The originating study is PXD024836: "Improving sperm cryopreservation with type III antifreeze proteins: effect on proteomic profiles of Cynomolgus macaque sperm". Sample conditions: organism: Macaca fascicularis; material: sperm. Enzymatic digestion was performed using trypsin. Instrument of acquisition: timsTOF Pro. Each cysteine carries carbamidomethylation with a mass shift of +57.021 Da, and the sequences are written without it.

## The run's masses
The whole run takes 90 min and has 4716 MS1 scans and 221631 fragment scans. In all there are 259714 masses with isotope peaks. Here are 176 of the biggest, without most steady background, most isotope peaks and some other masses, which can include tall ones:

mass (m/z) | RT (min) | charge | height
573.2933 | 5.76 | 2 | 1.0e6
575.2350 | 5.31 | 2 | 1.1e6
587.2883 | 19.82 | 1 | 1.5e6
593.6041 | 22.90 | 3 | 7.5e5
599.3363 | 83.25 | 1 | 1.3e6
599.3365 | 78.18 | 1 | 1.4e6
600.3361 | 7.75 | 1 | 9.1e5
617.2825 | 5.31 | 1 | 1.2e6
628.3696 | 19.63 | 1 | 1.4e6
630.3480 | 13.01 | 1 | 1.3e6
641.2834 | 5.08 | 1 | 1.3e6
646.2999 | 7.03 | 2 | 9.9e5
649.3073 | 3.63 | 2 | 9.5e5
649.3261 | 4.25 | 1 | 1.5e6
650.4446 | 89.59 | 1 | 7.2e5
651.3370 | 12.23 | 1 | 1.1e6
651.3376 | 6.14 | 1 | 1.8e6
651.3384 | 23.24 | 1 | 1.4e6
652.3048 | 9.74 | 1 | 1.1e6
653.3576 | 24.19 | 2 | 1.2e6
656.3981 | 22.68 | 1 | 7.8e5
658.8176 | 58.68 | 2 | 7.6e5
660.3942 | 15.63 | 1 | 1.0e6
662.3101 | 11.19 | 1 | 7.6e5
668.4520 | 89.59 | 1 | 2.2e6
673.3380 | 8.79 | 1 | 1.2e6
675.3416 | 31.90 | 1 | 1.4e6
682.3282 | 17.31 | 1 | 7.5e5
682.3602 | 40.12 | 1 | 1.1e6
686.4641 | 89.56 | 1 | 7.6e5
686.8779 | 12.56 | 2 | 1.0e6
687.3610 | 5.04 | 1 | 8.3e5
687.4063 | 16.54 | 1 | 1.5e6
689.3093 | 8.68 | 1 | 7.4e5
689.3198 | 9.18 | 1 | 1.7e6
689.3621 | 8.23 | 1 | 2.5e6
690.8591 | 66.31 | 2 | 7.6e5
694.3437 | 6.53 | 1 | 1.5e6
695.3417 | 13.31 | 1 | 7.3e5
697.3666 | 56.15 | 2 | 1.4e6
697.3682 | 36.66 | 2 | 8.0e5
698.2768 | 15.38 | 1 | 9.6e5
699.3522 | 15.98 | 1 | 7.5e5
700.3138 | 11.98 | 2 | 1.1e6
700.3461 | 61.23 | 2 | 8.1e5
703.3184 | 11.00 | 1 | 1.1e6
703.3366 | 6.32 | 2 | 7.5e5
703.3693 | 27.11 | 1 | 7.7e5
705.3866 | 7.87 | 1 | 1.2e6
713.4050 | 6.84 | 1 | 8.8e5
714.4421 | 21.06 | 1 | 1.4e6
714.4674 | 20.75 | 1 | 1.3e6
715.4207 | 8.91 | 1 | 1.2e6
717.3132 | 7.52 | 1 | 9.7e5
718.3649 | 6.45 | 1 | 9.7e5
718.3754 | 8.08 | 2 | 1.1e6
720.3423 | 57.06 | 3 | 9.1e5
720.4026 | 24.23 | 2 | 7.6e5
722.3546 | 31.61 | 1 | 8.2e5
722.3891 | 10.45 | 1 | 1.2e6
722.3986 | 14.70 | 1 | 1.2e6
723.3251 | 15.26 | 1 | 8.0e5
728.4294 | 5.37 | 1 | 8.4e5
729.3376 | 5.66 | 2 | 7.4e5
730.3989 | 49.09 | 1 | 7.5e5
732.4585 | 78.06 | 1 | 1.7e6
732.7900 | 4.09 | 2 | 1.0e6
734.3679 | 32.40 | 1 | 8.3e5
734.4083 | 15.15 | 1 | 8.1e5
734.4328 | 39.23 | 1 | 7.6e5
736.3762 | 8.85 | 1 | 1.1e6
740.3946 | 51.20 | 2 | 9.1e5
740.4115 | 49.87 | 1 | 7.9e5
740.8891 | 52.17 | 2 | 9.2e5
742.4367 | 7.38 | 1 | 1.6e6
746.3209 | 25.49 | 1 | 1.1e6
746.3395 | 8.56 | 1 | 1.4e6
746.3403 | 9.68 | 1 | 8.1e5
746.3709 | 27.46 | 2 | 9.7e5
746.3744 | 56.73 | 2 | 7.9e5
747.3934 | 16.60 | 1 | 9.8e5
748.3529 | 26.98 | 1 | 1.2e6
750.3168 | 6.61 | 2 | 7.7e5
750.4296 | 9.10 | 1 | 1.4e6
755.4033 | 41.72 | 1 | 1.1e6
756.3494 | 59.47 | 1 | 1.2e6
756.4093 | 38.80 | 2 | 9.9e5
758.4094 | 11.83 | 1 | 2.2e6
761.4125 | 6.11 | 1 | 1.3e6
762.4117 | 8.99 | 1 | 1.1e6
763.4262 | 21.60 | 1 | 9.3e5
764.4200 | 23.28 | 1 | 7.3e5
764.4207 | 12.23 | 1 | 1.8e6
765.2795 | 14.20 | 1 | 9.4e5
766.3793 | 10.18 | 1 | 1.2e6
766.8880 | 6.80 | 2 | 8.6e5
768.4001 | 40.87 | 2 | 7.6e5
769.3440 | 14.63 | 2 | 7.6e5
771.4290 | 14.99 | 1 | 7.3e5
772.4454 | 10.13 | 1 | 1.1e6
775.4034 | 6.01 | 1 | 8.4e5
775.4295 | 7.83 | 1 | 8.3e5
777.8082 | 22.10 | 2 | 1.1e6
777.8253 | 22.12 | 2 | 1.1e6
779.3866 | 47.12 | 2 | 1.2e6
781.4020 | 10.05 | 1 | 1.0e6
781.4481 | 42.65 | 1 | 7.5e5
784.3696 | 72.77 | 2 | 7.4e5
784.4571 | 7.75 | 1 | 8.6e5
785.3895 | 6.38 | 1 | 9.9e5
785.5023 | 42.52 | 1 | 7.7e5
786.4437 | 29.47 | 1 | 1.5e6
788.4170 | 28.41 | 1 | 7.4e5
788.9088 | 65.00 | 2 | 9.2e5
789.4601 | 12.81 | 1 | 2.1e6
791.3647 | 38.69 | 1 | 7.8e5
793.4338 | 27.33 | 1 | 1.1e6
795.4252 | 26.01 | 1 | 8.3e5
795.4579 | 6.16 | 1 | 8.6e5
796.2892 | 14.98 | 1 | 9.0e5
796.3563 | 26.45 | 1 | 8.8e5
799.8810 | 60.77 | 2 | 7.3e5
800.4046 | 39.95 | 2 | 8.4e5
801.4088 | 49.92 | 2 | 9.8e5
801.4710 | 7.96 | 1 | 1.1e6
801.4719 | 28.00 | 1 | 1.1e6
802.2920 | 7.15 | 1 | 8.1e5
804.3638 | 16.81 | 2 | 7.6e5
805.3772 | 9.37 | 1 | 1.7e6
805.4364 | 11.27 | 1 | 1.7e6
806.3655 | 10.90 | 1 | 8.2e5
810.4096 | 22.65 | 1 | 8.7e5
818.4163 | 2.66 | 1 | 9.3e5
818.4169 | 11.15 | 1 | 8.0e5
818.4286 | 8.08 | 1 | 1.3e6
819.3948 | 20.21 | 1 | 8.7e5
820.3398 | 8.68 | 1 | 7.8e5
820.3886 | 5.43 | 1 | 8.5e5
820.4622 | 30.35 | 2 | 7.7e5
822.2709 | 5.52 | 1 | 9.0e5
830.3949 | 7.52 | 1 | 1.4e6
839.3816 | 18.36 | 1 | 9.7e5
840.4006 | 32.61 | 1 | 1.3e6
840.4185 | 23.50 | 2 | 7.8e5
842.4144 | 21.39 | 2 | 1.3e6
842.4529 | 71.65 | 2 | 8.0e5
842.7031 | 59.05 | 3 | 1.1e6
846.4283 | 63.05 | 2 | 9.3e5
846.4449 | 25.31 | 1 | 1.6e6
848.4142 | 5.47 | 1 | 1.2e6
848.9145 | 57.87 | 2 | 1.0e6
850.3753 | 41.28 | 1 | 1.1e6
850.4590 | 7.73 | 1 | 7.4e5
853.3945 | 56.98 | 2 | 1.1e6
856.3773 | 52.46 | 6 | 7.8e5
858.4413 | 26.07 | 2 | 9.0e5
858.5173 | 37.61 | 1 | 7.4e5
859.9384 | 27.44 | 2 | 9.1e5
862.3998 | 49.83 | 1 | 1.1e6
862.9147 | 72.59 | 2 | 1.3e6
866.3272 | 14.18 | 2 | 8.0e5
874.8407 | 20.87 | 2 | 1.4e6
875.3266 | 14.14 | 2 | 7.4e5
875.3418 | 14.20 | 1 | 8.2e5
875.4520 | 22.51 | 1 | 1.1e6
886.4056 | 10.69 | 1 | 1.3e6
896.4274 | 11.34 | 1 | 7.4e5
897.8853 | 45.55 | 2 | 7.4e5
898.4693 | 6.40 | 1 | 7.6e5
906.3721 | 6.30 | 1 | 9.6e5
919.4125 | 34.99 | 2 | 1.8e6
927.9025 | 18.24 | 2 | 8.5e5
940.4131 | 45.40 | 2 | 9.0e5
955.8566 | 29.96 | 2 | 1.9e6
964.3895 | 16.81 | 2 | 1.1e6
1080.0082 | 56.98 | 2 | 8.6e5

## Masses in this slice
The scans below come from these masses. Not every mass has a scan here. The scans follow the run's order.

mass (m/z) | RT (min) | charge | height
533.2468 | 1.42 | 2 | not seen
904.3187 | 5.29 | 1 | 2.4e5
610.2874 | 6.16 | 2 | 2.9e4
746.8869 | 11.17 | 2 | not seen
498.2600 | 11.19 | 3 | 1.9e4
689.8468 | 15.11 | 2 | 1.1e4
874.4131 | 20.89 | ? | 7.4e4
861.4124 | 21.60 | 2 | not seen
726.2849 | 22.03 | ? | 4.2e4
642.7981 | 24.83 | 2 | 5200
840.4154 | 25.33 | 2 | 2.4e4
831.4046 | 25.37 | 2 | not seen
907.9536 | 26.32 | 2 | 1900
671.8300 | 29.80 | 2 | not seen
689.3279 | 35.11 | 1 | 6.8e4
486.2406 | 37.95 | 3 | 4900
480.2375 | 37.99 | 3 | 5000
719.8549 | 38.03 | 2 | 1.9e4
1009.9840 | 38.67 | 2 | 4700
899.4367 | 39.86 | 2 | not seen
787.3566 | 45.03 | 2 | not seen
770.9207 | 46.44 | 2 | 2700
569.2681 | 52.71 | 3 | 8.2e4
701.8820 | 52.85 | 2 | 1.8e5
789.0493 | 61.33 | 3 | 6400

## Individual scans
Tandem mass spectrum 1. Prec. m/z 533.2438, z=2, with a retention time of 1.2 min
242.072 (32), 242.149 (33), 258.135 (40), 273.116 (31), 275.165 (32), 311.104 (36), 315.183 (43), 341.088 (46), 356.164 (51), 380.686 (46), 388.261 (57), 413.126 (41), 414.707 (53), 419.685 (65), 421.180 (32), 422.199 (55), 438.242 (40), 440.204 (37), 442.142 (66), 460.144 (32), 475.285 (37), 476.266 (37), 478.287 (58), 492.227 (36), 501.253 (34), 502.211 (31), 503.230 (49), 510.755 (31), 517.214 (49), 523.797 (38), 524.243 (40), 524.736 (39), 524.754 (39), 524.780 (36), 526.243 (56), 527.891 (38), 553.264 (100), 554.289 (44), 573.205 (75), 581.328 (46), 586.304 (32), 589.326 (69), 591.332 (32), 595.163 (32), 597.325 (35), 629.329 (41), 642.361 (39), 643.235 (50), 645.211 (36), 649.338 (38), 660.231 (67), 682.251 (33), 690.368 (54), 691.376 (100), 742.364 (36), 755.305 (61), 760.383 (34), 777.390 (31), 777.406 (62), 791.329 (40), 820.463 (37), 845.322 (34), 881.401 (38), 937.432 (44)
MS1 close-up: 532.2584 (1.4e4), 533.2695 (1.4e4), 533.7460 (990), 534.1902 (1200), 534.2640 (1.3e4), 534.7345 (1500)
Proposed peptide: QCSTNSLQK, probability 0.99
Peak annotations:
| m/z | ion |
|---|---|
| 275.165 | y2 |
| 475.285 | y4 |
| 589.326 | y5 |
| 690.368 | y6 |
| 777.406 | y7 |
| 937.432 | y8 |
| 791.329 | b7 |
| 760.383 | y7-NH3 |
| 460.144 | b4-NH3 |
| 573.205 | b5-H2O |
| 660.231 | b6-H2O |
| 524.243 | precursor-H2O^2 |
| 524.736 | precursor-NH3^2 |

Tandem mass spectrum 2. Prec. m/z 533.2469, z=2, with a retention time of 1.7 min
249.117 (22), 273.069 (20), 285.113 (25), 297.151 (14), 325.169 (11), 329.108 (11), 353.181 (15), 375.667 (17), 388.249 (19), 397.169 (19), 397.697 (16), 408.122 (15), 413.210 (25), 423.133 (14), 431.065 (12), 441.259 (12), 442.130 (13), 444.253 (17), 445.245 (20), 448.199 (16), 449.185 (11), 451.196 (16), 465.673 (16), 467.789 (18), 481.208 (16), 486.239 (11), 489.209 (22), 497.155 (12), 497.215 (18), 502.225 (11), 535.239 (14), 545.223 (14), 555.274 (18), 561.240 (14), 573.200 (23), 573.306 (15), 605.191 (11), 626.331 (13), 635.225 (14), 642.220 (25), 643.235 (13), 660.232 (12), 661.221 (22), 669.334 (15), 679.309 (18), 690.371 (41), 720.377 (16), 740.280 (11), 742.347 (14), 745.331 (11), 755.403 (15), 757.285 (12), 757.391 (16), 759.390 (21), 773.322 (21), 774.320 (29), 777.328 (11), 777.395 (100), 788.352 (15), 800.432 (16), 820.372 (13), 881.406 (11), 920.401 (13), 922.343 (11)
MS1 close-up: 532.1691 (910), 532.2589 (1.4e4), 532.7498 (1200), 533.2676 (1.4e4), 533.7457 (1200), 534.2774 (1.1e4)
Proposed peptide: not identified

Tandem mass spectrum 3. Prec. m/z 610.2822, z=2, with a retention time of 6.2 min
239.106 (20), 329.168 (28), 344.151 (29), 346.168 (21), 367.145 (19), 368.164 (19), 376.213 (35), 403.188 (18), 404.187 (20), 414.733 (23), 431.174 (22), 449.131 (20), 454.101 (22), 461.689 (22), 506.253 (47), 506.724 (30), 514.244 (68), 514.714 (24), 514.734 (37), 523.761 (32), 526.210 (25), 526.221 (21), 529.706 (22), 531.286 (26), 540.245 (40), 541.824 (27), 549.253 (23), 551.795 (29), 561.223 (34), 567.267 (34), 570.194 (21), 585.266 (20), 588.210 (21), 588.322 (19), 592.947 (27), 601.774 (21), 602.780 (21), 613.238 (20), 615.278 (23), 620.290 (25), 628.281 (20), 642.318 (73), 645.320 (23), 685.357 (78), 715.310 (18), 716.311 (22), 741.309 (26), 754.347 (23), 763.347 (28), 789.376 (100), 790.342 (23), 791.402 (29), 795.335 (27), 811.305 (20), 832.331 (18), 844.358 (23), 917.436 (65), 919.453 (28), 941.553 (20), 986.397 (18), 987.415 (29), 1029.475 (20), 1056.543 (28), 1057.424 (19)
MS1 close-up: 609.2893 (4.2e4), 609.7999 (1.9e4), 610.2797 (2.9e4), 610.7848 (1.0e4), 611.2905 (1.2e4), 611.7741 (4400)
Proposed peptide: SSQQFHEAASK, probability 0.98
Peak annotations:
| m/z | ion |
|---|---|
| 376.213 | y4 |
| 642.318 | y6 |
| 789.376 | y7 |
| 917.436 | y8 |
| 715.310 | b6 |
| 844.358 | b7 |
| 514.244 | y9-H2O^2 |
| 514.734 | y9-NH3^2 |
| 561.223 | b5-NH3 |
| 601.774 | precursor-NH3^2 |
| 344.151 | internal SQQ |
| 404.187 | internal QQF |

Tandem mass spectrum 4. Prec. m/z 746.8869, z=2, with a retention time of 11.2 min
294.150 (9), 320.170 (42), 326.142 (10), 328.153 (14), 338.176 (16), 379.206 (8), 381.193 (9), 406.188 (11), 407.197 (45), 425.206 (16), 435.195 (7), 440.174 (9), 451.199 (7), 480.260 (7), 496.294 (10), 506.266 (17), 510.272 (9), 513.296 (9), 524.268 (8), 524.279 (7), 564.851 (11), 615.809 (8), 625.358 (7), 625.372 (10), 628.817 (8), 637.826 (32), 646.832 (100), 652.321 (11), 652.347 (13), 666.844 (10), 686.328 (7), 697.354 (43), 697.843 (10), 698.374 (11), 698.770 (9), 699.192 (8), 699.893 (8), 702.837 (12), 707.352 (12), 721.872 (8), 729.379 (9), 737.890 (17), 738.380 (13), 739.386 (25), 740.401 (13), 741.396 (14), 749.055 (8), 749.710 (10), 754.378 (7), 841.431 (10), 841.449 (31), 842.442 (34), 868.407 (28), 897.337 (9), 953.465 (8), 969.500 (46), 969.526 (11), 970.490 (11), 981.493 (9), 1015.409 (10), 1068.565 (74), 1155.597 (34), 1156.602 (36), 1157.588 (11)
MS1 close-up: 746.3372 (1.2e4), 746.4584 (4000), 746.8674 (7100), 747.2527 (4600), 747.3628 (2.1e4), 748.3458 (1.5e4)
Proposed peptide: VTHSVQTDLSHLR, probability 0.99
Peak annotations:
| m/z | ion |
|---|---|
| 625.372 | y5 |
| 740.401 | y6 |
| 841.449 | y7 |
| 969.500 | y8 |
| 1068.565 | y9 |
| 1155.597 | y10 |
| 646.832 | y11^2 |
| 697.354 | y12^2 |
| 338.176 | b3 |
| 425.206 | b4 |
| 524.279 | b5 |
| 652.347 | b6 |
| 868.407 | b8 |
| 981.493 | b9 |
| 637.826 | y11-H2O^2 |
| 320.170 | b3-H2O |
| 407.197 | b4-H2O |
| 506.266 | b5-H2O |
| 737.890 | precursor-H2O^2 |
| 738.380 | precursor-NH3^2 |
| 326.142 | internal THS |
| 1156.602 | y10+i |

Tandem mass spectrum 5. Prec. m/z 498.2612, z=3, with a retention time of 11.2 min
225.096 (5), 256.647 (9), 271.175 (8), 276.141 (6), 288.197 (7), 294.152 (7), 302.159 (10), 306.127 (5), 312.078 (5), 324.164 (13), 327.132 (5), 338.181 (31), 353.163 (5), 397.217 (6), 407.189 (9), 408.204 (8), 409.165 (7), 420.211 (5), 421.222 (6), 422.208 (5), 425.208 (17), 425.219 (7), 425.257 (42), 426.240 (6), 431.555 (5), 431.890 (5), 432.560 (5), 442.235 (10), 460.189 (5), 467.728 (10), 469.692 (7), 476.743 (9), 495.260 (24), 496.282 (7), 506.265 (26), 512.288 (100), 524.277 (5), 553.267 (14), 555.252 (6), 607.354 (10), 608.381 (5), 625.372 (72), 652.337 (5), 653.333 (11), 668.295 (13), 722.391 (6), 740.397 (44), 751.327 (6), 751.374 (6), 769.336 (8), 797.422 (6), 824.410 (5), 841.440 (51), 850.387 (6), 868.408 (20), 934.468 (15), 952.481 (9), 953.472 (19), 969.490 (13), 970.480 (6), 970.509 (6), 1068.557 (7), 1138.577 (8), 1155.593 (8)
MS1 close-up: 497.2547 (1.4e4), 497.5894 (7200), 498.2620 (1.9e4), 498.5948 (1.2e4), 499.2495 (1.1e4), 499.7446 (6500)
The same neutral mass as scan 4, at another charge and at about the same time. Shared peaks include scan 4's b6, b8, y5, y6, y7, y8, y9 and y10.
Proposed peptide: VTHSVQTDLSHLR, probability 0.99
Peak annotations:
| m/z | ion |
|---|---|
| 288.197 | y2 |
| 425.257 | y3 |
| 512.288 | y4 |
| 256.647 | y4^2 |
| 625.372 | y5 |
| 740.397 | y6 |
| 841.440 | y7 |
| 421.222 | y7^2 |
| 969.490 | y8 |
| 1068.557 | y9 |
| 1155.593 | y10 |
| 431.555 | y11^3 |
| 338.181 | b3 |
| 425.219 | b4 |
| 524.277 | b5 |
| 652.337 | b6 |
| 868.408 | b8 |
| 271.175 | y2-NH3 |
| 495.260 | y4-NH3 |
| 607.354 | y5-H2O |
| 722.391 | y6-H2O |
| 824.410 | y7-NH3 |
| 952.481 | y8-NH3 |
| 476.743 | y8-NH3^2 |
| 1138.577 | y10-NH3 |
| 506.265 | b5-H2O |
| 850.387 | b8-H2O |
| 397.217 | a4 |
| 496.282 | a5 |
| 225.096 | internal HS |
| 324.164 | internal HSV |
| 425.208 | internal THSV |
| 431.890 | y11^3+i |

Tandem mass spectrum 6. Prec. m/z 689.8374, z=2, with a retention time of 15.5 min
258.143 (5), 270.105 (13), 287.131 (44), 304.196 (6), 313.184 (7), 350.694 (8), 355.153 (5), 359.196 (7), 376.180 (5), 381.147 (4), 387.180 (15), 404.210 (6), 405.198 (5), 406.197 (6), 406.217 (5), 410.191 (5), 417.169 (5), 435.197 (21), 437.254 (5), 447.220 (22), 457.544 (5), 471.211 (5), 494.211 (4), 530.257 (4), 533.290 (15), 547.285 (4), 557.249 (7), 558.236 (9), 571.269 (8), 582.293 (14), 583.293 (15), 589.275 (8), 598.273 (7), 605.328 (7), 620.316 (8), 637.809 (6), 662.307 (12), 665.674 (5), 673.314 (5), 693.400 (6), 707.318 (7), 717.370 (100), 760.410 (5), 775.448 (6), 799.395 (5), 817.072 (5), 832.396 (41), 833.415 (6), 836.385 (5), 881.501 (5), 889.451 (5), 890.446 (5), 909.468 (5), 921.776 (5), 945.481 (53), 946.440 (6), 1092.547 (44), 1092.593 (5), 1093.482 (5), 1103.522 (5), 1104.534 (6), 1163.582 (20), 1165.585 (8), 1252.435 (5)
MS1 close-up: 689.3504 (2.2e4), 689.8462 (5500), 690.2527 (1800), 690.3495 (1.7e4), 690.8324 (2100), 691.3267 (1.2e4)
Proposed peptide: SQAFLDPSKEEK, probability 0.99
Peak annotations:
| m/z | ion |
|---|---|
| 405.198 | y3 |
| 533.290 | y4 |
| 620.316 | y5 |
| 717.370 | y6 |
| 359.196 | y6^2 |
| 832.396 | y7 |
| 945.481 | y8 |
| 1092.547 | y9 |
| 1163.582 | y10 |
| 582.293 | y10^2 |
| 287.131 | b3 |
| 547.285 | b5 |
| 662.307 | b6 |
| 1103.522 | b10 |
| 258.143 | y2-H2O |
| 387.180 | y3-H2O |
| 637.809 | y11-NH3^2 |
| 270.105 | b3-NH3 |
| 417.169 | b4-NH3 |
| 530.257 | b5-NH3 |
| 313.184 | internal PSK |
| 376.180 | internal FLD |
| 447.220 | internal AFLD |
| 571.269 | internal PSKEE |
| 1104.534 | b10+i |

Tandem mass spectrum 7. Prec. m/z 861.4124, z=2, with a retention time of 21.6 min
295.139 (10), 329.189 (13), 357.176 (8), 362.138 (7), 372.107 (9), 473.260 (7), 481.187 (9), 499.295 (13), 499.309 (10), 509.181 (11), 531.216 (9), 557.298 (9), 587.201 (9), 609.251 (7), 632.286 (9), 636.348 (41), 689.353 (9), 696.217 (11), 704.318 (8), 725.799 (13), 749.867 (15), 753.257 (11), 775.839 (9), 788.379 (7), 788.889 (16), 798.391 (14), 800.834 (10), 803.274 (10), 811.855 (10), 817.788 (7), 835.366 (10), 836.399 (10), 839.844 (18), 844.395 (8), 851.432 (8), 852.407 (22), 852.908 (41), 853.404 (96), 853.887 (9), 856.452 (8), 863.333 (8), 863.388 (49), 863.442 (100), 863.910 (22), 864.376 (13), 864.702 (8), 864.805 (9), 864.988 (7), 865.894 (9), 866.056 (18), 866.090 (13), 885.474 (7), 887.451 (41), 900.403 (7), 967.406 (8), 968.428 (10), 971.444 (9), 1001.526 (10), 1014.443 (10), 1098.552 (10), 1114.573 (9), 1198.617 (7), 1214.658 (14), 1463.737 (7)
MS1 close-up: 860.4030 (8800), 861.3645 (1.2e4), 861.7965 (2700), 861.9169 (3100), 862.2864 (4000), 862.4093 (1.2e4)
Proposed peptide: EESYVNLNHHGLGPR, probability 0.99
Peak annotations:
| m/z | ion |
|---|---|
| 329.189 | y3 |
| 499.295 | y5 |
| 636.348 | y6 |
| 887.451 | y8 |
| 1114.573 | y10 |
| 1463.737 | y13 |
| 509.181 | b4 |
| 835.366 | b7 |
| 788.379 | y14-NH3^2 |
| 481.187 | a4 |
| 852.407 | precursor-H2O^2 |
| 852.908 | precursor-NH3^2 |

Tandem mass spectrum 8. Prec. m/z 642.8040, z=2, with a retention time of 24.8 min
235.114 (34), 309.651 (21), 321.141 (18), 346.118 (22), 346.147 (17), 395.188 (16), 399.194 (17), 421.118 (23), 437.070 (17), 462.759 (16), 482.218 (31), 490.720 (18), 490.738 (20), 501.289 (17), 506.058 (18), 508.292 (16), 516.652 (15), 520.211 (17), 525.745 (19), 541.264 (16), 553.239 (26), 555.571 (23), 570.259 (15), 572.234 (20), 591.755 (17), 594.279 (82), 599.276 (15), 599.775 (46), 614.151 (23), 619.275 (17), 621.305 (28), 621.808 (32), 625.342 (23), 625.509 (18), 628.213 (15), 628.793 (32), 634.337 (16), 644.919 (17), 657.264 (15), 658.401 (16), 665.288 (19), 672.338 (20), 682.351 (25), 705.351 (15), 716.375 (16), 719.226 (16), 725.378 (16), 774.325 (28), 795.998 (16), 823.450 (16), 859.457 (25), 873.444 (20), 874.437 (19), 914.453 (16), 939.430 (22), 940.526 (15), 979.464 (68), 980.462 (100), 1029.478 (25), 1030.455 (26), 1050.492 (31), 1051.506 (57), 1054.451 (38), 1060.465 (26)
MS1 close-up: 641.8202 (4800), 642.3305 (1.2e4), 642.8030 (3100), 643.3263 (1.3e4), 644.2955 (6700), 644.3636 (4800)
Proposed peptide: PHAPNEMLYGR, probability 0.45
Peak annotations:
| m/z | ion |
|---|---|
| 508.292 | y4 |
| 979.464 | y8 |
| 1050.492 | y9 |
| 525.745 | y9^2 |
| 594.279 | y10^2 |
| 235.114 | b2 |

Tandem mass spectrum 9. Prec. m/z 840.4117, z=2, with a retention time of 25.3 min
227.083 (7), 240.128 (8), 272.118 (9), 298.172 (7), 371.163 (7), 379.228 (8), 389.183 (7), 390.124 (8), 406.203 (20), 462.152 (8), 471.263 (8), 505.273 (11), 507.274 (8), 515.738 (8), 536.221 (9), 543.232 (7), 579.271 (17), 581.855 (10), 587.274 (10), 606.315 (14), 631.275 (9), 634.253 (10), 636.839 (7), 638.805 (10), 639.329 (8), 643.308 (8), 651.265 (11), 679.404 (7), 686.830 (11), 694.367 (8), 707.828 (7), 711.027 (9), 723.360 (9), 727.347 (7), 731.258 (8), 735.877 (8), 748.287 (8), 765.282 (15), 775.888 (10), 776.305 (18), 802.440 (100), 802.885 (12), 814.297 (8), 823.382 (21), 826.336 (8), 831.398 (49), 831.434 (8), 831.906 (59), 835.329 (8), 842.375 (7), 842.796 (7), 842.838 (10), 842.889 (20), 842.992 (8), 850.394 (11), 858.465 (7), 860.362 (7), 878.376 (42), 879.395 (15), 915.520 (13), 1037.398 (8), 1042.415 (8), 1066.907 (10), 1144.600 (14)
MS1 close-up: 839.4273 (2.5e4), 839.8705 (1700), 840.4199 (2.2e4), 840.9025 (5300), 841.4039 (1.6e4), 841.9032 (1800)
Proposed peptide: EYDKDNIPVTVMQK, probability 0.99
Peak annotations:
| m/z | ion |
|---|---|
| 406.203 | y3 |
| 505.273 | y4 |
| 606.315 | y5 |
| 802.440 | y7 |
| 915.520 | y8 |
| 1144.600 | y10 |
| 636.839 | y11^2 |
| 694.367 | y12^2 |
| 775.888 | y13^2 |
| 536.221 | b4 |
| 878.376 | b7 |
| 389.183 | y3-NH3 |
| 390.124 | b3-H2O |
| 860.362 | b7-H2O |
| 579.271 | b10-H2O^2 |
| 831.398 | precursor-H2O^2 |
| 831.906 | precursor-NH3^2 |
| 298.172 | internal PVT |

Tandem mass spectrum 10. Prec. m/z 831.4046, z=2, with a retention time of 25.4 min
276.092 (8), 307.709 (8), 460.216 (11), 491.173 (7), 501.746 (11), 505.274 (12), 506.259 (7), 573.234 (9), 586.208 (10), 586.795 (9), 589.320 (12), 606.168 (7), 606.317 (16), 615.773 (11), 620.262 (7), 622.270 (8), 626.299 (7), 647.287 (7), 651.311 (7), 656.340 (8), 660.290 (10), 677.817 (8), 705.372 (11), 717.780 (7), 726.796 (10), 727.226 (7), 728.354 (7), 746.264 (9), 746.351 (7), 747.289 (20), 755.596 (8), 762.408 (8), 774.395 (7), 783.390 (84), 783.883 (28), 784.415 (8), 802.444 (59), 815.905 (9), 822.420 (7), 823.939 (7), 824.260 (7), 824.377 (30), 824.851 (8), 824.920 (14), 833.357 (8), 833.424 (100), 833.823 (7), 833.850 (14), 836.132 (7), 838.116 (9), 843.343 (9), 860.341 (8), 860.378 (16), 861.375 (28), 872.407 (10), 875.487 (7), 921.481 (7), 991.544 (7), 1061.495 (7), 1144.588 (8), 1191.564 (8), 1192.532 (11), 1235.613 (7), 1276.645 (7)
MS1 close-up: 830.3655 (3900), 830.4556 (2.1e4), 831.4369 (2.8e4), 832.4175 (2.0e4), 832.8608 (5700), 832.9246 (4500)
Proposed peptide: (pyro)-EYDKDNIPVTVMQK, probability 0.30
Peak annotations:
| m/z | ion |
|---|---|
| 505.274 | y4 |
| 606.317 | y5 |
| 802.444 | y7 |
| 1144.588 | y10 |
| 747.289 | b6 |
| 860.378 | b7 |
| 843.343 | b7-NH3 |

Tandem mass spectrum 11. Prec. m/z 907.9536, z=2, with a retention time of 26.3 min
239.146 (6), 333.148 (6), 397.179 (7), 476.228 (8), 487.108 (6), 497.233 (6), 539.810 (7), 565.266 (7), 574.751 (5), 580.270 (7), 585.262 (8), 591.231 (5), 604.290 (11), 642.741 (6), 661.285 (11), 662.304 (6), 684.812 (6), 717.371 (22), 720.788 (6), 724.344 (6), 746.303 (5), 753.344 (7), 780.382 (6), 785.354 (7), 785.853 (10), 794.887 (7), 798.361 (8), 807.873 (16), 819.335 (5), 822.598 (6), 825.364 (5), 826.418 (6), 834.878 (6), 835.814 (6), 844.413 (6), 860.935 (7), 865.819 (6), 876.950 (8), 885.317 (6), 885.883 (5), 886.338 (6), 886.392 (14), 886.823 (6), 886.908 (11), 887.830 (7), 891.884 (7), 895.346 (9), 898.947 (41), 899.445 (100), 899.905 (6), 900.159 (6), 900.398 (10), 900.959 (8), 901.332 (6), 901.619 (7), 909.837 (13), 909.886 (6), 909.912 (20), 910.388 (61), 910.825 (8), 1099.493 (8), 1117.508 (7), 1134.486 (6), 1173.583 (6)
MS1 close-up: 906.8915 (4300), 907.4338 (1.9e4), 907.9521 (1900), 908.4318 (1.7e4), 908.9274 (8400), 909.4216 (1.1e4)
Proposed peptide: QKQEEVQEVLQEAEK, probability 0.60
Peak annotations:
| m/z | ion |
|---|---|
| 476.228 | y4 |
| 604.290 | y5 |
| 717.371 | y6 |
| 239.146 | b2-H2O |
| 497.233 | b4-NH3 |
| 898.947 | precursor-H2O^2 |
| 899.445 | precursor-NH3^2 |

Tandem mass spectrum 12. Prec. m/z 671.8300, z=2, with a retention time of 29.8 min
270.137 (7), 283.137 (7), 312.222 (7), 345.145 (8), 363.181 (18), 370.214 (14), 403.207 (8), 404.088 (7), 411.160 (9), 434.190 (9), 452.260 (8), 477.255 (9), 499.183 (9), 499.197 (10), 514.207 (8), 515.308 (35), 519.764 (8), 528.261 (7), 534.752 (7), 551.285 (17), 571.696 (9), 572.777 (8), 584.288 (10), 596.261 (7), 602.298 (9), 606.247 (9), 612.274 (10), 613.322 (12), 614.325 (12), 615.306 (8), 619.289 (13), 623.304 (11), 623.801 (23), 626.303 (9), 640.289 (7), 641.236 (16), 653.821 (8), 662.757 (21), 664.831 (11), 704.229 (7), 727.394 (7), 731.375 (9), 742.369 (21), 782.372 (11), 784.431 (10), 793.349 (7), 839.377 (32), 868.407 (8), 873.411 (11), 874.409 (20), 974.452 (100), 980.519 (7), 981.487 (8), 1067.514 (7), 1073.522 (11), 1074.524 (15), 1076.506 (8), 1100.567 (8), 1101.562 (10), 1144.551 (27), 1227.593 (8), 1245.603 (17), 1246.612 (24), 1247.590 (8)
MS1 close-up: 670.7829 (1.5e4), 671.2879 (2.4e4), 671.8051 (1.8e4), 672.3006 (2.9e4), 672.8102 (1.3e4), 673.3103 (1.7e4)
Proposed peptide: PTAVTMEHISEK, probability 0.99
Peak annotations:
| m/z | ion |
|---|---|
| 363.181 | y3 |
| 613.322 | y5 |
| 742.369 | y6 |
| 873.411 | y7 |
| 974.452 | y8 |
| 1073.522 | y9 |
| 1144.551 | y10 |
| 572.777 | y10^2 |
| 1245.603 | y11 |
| 623.304 | y11^2 |
| 270.137 | b3 |
| 1067.514 | b10 |
| 528.261 | y9-H2O^2 |
| 1227.593 | y11-H2O |
| 1246.612 | y11+i |

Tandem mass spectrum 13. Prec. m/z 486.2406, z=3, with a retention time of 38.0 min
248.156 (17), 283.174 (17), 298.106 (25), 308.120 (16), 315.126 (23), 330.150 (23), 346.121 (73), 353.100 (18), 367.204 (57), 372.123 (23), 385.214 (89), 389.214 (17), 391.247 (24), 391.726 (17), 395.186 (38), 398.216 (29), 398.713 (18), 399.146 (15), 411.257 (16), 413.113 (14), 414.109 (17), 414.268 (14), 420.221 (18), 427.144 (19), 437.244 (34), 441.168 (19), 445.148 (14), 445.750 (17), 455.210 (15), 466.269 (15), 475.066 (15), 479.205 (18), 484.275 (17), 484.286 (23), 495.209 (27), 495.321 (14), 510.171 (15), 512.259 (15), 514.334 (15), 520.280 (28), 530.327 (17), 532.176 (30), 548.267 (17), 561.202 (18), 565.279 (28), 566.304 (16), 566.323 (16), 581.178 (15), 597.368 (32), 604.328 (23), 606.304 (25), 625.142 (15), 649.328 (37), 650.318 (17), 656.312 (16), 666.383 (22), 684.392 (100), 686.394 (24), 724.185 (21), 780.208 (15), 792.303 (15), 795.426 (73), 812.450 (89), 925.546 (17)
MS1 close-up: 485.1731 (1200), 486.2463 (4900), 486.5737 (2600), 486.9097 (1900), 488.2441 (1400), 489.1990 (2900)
Proposed peptide: DAEDTLQSLVHTK, probability 0.99
Peak annotations:
| m/z | ion |
|---|---|
| 248.156 | y2 |
| 385.214 | y3 |
| 484.286 | y4 |
| 597.368 | y5 |
| 684.392 | y6 |
| 812.450 | y7 |
| 925.546 | y8 |
| 532.176 | b5 |
| 367.204 | y3-H2O |
| 466.269 | y4-H2O |
| 666.383 | y6-H2O |
| 795.426 | y7-NH3 |
| 398.216 | y7-NH3^2 |
| 298.106 | b3-H2O |
| 346.121 | internal EDT |
| 437.244 | internal SLVH |

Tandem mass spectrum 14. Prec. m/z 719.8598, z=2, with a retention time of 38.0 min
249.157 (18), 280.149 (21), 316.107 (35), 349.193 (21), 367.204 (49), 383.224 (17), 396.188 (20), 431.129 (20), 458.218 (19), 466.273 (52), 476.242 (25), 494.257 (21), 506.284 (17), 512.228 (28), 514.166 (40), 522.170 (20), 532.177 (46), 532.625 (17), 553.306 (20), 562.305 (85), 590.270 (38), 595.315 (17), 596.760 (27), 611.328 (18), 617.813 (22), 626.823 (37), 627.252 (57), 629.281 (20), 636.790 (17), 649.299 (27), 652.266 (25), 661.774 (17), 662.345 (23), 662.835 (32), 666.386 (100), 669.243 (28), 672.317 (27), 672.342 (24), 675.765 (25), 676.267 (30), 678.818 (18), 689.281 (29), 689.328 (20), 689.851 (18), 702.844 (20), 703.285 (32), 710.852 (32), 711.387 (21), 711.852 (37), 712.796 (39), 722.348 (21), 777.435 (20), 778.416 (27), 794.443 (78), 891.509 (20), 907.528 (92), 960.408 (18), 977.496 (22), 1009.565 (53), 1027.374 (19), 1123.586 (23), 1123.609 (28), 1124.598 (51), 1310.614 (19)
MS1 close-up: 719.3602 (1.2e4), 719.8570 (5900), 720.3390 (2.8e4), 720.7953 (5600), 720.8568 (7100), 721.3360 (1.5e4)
Relative to scan 13, this peptide measures about 17.99 Da lighter. The peaks in common include that scan's b5. Moved by the same mass: that scan's y6 to 666.386, y7 to 794.443.
Proposed peptide: DAEDTLQSLVHT(-h2o)K, probability 0.85
Peak annotations:
| m/z | ion |
|---|---|
| 367.204 | y3 |
| 466.273 | y4 |
| 666.386 | y6 |
| 794.443 | y7 |
| 907.528 | y8 |
| 1123.609 | y10 |
| 562.305 | y10^2 |
| 626.823 | y11^2 |
| 662.345 | y12^2 |
| 316.107 | b3 |
| 431.129 | b4 |
| 532.177 | b5 |
| 349.193 | y3-H2O |
| 553.306 | y10-H2O^2 |
| 617.813 | y11-H2O^2 |
| 514.166 | b5-H2O |
| 627.252 | b6-H2O |
| 710.852 | precursor-H2O^2 |
| 458.218 | internal DTLQ |

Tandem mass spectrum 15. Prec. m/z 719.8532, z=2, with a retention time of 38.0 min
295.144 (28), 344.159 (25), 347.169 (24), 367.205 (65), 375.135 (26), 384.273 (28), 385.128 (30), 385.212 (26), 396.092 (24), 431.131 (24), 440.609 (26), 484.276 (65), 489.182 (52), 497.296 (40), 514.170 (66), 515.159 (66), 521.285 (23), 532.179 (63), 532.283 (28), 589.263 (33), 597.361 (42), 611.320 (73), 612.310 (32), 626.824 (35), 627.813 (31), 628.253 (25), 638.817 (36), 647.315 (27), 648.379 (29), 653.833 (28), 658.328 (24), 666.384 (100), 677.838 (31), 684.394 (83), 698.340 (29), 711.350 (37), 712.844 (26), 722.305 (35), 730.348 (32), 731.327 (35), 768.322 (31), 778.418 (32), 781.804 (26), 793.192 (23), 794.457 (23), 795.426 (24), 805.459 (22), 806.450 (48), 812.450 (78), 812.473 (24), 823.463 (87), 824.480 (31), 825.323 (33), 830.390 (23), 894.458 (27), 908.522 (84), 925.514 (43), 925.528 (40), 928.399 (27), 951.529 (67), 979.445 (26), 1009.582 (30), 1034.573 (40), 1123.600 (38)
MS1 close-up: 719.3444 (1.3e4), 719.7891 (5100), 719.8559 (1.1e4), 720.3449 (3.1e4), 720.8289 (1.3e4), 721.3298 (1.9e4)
Proposed peptide: no confident match

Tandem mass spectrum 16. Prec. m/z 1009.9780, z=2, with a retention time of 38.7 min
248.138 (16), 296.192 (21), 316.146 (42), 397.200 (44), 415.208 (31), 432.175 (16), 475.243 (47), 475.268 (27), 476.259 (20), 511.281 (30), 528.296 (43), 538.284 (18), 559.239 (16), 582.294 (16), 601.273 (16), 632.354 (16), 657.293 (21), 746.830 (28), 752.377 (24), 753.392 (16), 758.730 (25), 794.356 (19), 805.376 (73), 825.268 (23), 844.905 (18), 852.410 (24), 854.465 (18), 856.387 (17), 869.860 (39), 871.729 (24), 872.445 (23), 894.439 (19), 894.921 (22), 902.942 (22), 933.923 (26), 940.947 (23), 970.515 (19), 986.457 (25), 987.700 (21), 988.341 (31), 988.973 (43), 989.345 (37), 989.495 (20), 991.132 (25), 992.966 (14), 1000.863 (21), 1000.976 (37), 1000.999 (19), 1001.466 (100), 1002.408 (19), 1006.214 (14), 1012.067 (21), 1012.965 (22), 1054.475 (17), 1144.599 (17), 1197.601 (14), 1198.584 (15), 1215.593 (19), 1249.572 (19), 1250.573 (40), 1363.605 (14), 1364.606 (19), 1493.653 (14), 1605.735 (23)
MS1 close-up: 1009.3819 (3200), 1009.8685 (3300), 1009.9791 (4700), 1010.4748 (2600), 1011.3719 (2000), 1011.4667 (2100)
Proposed peptide: DVTVLQNTDGK(carb)NTDAWAK, probability 0.35
Peak annotations:
| m/z | ion |
|---|---|
| 475.268 | y4 |
| 805.376 | y7 |
| 1249.572 | y11 |
| 1363.605 | y12 |
| 852.410 | y15^2 |
| 902.942 | y16^2 |
| 316.146 | b3 |
| 415.208 | b4 |
| 528.296 | b5 |
| 986.457 | b9 |
| 794.356 | y14-NH3^2 |
| 894.439 | y16-NH3^2 |
| 397.200 | b4-H2O |
| 752.377 | b7-H2O |
| 1000.976 | precursor-H2O^2 |
| 1001.466 | precursor-NH3^2 |
| 1364.606 | y12+i |

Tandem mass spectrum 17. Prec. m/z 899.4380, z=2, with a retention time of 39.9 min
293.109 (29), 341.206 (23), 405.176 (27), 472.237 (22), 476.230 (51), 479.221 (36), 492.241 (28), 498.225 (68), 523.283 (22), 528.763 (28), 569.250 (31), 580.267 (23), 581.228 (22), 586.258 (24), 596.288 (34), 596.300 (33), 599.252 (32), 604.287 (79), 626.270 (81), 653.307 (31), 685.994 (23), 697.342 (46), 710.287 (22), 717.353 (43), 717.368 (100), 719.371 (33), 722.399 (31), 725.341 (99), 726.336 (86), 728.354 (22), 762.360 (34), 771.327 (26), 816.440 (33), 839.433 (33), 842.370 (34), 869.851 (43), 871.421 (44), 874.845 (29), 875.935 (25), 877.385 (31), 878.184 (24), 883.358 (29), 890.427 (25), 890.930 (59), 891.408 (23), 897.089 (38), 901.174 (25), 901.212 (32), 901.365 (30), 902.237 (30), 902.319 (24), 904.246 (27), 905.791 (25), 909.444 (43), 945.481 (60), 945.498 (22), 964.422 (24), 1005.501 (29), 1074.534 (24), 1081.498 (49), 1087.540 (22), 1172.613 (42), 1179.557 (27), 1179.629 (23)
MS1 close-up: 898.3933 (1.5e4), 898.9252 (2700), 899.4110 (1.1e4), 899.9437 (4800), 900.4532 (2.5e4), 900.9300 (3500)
Proposed peptide: (pyro)-QKQEEVQEVLQEAEK, probability 0.99
Peak annotations:
| m/z | ion |
|---|---|
| 476.230 | y4 |
| 604.287 | y5 |
| 717.368 | y6 |
| 816.440 | y7 |
| 945.481 | y8 |
| 1172.613 | y10 |
| 626.270 | b5 |
| 725.341 | b6 |
| 1081.498 | b9 |
| 726.336 | b12^2 |
| 528.763 | y9-NH3^2 |
| 479.221 | b4-H2O |
| 964.422 | b8-H2O |
| 653.307 | b11-NH3^2 |
| 717.353 | b12-H2O^2 |
| 697.342 | a6 |
| 890.427 | precursor-H2O^2 |
| 890.930 | precursor-NH3^2 |

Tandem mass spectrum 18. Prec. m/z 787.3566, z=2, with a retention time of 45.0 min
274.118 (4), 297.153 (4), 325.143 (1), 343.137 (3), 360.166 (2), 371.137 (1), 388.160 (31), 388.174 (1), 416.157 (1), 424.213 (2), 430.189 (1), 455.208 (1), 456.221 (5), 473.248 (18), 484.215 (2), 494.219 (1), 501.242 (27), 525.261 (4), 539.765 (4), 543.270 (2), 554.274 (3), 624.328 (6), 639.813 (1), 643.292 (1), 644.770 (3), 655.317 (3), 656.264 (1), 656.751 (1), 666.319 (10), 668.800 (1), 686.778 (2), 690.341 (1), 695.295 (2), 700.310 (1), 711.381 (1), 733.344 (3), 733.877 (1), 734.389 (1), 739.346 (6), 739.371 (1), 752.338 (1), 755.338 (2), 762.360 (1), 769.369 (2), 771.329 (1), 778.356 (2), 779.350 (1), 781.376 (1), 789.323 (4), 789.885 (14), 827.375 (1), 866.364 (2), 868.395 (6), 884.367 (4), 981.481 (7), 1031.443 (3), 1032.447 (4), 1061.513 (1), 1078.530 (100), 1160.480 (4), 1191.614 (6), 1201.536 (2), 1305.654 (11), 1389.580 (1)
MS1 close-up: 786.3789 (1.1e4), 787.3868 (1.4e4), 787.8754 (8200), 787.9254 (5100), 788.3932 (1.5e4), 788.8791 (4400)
Proposed peptide: AITQEFENFDTMK, probability 0.90
Peak annotations:
| m/z | ion |
|---|---|
| 494.219 | y4 |
| 755.338 | y6 |
| 884.367 | y7 |
| 1031.443 | y8 |
| 1160.480 | y9 |
| 644.770 | y10^2 |
| 1389.580 | y11 |
| 695.295 | y11^2 |
| 543.270 | b5 |
| 690.341 | b6 |
| 866.364 | y7-H2O |
| 686.778 | y11-NH3^2 |
| 525.261 | b5-H2O |
| 778.356 | precursor-H2O^2 |
| 1032.447 | y8+i |

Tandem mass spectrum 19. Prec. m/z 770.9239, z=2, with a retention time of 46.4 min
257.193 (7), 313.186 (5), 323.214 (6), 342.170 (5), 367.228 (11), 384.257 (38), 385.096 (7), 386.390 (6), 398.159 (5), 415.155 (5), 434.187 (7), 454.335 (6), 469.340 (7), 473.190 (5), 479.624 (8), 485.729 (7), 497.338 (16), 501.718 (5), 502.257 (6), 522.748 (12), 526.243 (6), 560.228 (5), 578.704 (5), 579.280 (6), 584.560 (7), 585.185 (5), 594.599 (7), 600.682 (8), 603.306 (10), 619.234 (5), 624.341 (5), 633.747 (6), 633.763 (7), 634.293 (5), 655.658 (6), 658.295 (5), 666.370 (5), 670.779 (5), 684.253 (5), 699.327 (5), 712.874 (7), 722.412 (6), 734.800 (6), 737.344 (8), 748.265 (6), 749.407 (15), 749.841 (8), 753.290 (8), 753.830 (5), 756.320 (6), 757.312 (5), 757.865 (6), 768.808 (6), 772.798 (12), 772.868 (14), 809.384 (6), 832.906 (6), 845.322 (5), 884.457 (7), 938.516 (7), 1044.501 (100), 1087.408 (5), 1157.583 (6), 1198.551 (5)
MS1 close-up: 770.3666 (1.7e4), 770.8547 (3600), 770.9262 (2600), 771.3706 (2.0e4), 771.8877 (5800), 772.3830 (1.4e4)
Proposed peptide: VLK(carb)IPASWTNPSGK, probability 0.35; (carb)-VLKIPASWTNPSGK, probability 0.05
Peak annotations under the best match:
| m/z | ion |
|---|---|
| 502.257 | y5 |
| 603.306 | y6 |
| 1044.501 | y10 |
| 522.748 | y10^2 |
| 1157.583 | y11 |
| 384.257 | b3 |
| 497.338 | b4 |
| 712.874 | y13-NH3^2 |
| 367.228 | b3-NH3 |

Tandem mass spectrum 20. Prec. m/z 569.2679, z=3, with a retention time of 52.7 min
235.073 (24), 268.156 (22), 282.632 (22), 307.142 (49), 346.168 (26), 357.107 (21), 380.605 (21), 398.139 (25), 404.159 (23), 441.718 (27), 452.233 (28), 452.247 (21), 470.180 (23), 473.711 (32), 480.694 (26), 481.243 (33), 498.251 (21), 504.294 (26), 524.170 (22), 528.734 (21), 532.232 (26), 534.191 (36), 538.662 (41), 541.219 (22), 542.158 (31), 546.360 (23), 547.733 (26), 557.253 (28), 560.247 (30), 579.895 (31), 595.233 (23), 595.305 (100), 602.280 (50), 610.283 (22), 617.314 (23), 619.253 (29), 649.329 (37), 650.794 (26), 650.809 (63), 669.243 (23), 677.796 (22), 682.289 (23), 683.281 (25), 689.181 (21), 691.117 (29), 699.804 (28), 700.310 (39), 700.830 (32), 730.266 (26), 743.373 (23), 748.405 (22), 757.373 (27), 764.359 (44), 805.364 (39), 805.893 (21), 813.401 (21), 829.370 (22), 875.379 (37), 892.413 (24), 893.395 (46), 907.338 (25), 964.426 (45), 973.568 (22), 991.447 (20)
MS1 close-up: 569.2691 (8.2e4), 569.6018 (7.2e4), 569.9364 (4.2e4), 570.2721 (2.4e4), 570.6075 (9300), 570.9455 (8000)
Proposed peptide: PPLTADFAEDKDVCK, probability 0.99
Peak annotations:
| m/z | ion |
|---|---|
| 307.142 | y2 |
| 649.329 | y5 |
| 764.359 | y6 |
| 893.395 | y7 |
| 964.426 | y8 |
| 699.804 | y12^2 |
| 595.305 | b6 |
| 813.401 | b8 |
| 650.809 | b12^2 |
| 875.379 | y7-H2O |
| 473.711 | y8-H2O^2 |
| 547.733 | y9-NH3^2 |
| 498.251 | internal PLTAD |
| 700.310 | y12^2+i |

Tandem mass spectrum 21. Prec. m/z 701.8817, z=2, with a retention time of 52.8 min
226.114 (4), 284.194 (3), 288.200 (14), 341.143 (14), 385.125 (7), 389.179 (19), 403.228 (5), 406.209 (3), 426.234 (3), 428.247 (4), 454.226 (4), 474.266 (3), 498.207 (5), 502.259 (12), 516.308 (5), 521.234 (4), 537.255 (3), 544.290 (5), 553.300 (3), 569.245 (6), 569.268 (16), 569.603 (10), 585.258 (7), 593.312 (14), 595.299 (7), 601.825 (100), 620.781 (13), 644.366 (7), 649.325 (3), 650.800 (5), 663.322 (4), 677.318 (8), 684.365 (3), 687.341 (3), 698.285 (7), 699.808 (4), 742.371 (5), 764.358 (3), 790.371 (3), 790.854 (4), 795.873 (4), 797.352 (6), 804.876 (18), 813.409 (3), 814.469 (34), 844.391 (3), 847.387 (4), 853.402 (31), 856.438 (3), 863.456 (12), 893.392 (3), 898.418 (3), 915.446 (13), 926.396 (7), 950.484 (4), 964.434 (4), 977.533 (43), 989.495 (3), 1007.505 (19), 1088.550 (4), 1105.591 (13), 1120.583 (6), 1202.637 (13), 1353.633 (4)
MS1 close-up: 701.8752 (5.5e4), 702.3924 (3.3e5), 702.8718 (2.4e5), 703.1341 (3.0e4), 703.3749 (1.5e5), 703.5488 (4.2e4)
Proposed peptide: SIPQYLGQLDIR, probability 0.99
Peak annotations:
| m/z | ion |
|---|---|
| 288.200 | y2 |
| 403.228 | y3 |
| 516.308 | y4 |
| 644.366 | y5 |
| 814.469 | y7 |
| 977.533 | y8 |
| 1105.591 | y9 |
| 553.300 | y9^2 |
| 1202.637 | y10 |
| 601.825 | y10^2 |
| 426.234 | b4 |
| 1088.550 | y9-NH3 |
| 544.290 | y9-H2O^2 |
| 593.312 | y10-NH3^2 |
| 684.365 | b6-H2O |
| 742.371 | b7-NH3 |
| 226.114 | internal PQ |
| 389.179 | internal PQY |
| 502.259 | internal IPQY |
| 687.341 | internal PQYLGQ |
Looks chimeric with: VALIGSPVDLTYR/2 at m/z 702.39, with b3 284.194, y7 863.456, y8 950.484, y9 1007.505, y10 1120.583

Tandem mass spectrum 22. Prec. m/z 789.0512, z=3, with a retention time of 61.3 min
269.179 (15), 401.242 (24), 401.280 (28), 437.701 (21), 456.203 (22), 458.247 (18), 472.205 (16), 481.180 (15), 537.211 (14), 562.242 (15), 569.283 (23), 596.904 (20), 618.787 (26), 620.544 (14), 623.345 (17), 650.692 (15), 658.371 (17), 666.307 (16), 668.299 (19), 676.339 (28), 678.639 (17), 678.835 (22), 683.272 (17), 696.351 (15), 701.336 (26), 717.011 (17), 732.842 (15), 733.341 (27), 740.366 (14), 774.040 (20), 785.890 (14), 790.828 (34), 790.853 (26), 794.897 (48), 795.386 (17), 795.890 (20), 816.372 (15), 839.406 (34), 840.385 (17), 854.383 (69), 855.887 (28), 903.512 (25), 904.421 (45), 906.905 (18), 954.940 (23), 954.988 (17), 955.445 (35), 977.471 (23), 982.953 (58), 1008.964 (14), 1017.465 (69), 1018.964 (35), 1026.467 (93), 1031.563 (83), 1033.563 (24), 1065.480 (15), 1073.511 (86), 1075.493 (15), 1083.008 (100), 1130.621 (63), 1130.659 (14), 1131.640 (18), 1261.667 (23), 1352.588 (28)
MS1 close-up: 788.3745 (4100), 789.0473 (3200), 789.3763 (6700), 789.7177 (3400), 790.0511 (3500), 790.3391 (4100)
Proposed peptide: SILSGTVENIDYPHYCDLLR, probability 0.99
Peak annotations:
| m/z | ion |
|---|---|
| 401.280 | y3 |
| 676.339 | y5 |
| 839.406 | y6 |
| 1073.511 | y8 |
| 618.787 | y9^2 |
| 732.842 | y11^2 |
| 854.383 | y13^2 |
| 982.953 | y16^2 |
| 1026.467 | y17^2 |
| 1083.008 | y18^2 |
| 401.242 | b4 |
| 658.371 | b7 |
| 1017.465 | y17-H2O^2 |

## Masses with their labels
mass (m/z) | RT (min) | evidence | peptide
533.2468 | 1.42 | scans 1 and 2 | QCSTNSLQK
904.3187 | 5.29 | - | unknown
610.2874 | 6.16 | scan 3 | SSQQFHEAASK
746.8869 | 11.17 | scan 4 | VTHSVQTDLSHLR
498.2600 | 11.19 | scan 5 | VTHSVQTDLSHLR
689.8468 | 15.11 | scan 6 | SQAFLDPSKEEK
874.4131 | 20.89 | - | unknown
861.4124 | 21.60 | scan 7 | EESYVNLNHHGLGPR
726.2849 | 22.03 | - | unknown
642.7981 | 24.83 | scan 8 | PHAPNEMLYGR (only a guess)
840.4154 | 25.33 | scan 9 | EYDKDNIPVTVMQK
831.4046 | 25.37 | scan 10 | (pyro)-EYDKDNIPVTVMQK (only a guess)
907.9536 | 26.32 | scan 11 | QKQEEVQEVLQEAEK (uncertain)
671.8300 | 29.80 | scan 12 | PTAVTMEHISEK
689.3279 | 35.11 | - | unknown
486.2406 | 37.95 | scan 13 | DAEDTLQSLVHTK
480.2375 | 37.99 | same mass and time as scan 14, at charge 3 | DAEDTLQSLVHT(-h2o)K
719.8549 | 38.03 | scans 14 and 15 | DAEDTLQSLVHT(-h2o)K
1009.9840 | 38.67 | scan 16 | DVTVLQNTDGK(carb)NTDAWAK (only a guess)
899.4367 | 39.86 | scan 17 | (pyro)-QKQEEVQEVLQEAEK
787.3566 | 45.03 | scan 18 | AITQEFENFDTMK
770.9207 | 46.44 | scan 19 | VLK(carb)IPASWTNPSGK (only a guess)
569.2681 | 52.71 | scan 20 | PPLTADFAEDKDVCK
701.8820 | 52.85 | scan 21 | SIPQYLGQLDIR
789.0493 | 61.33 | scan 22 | SILSGTVENIDYPHYCDLLR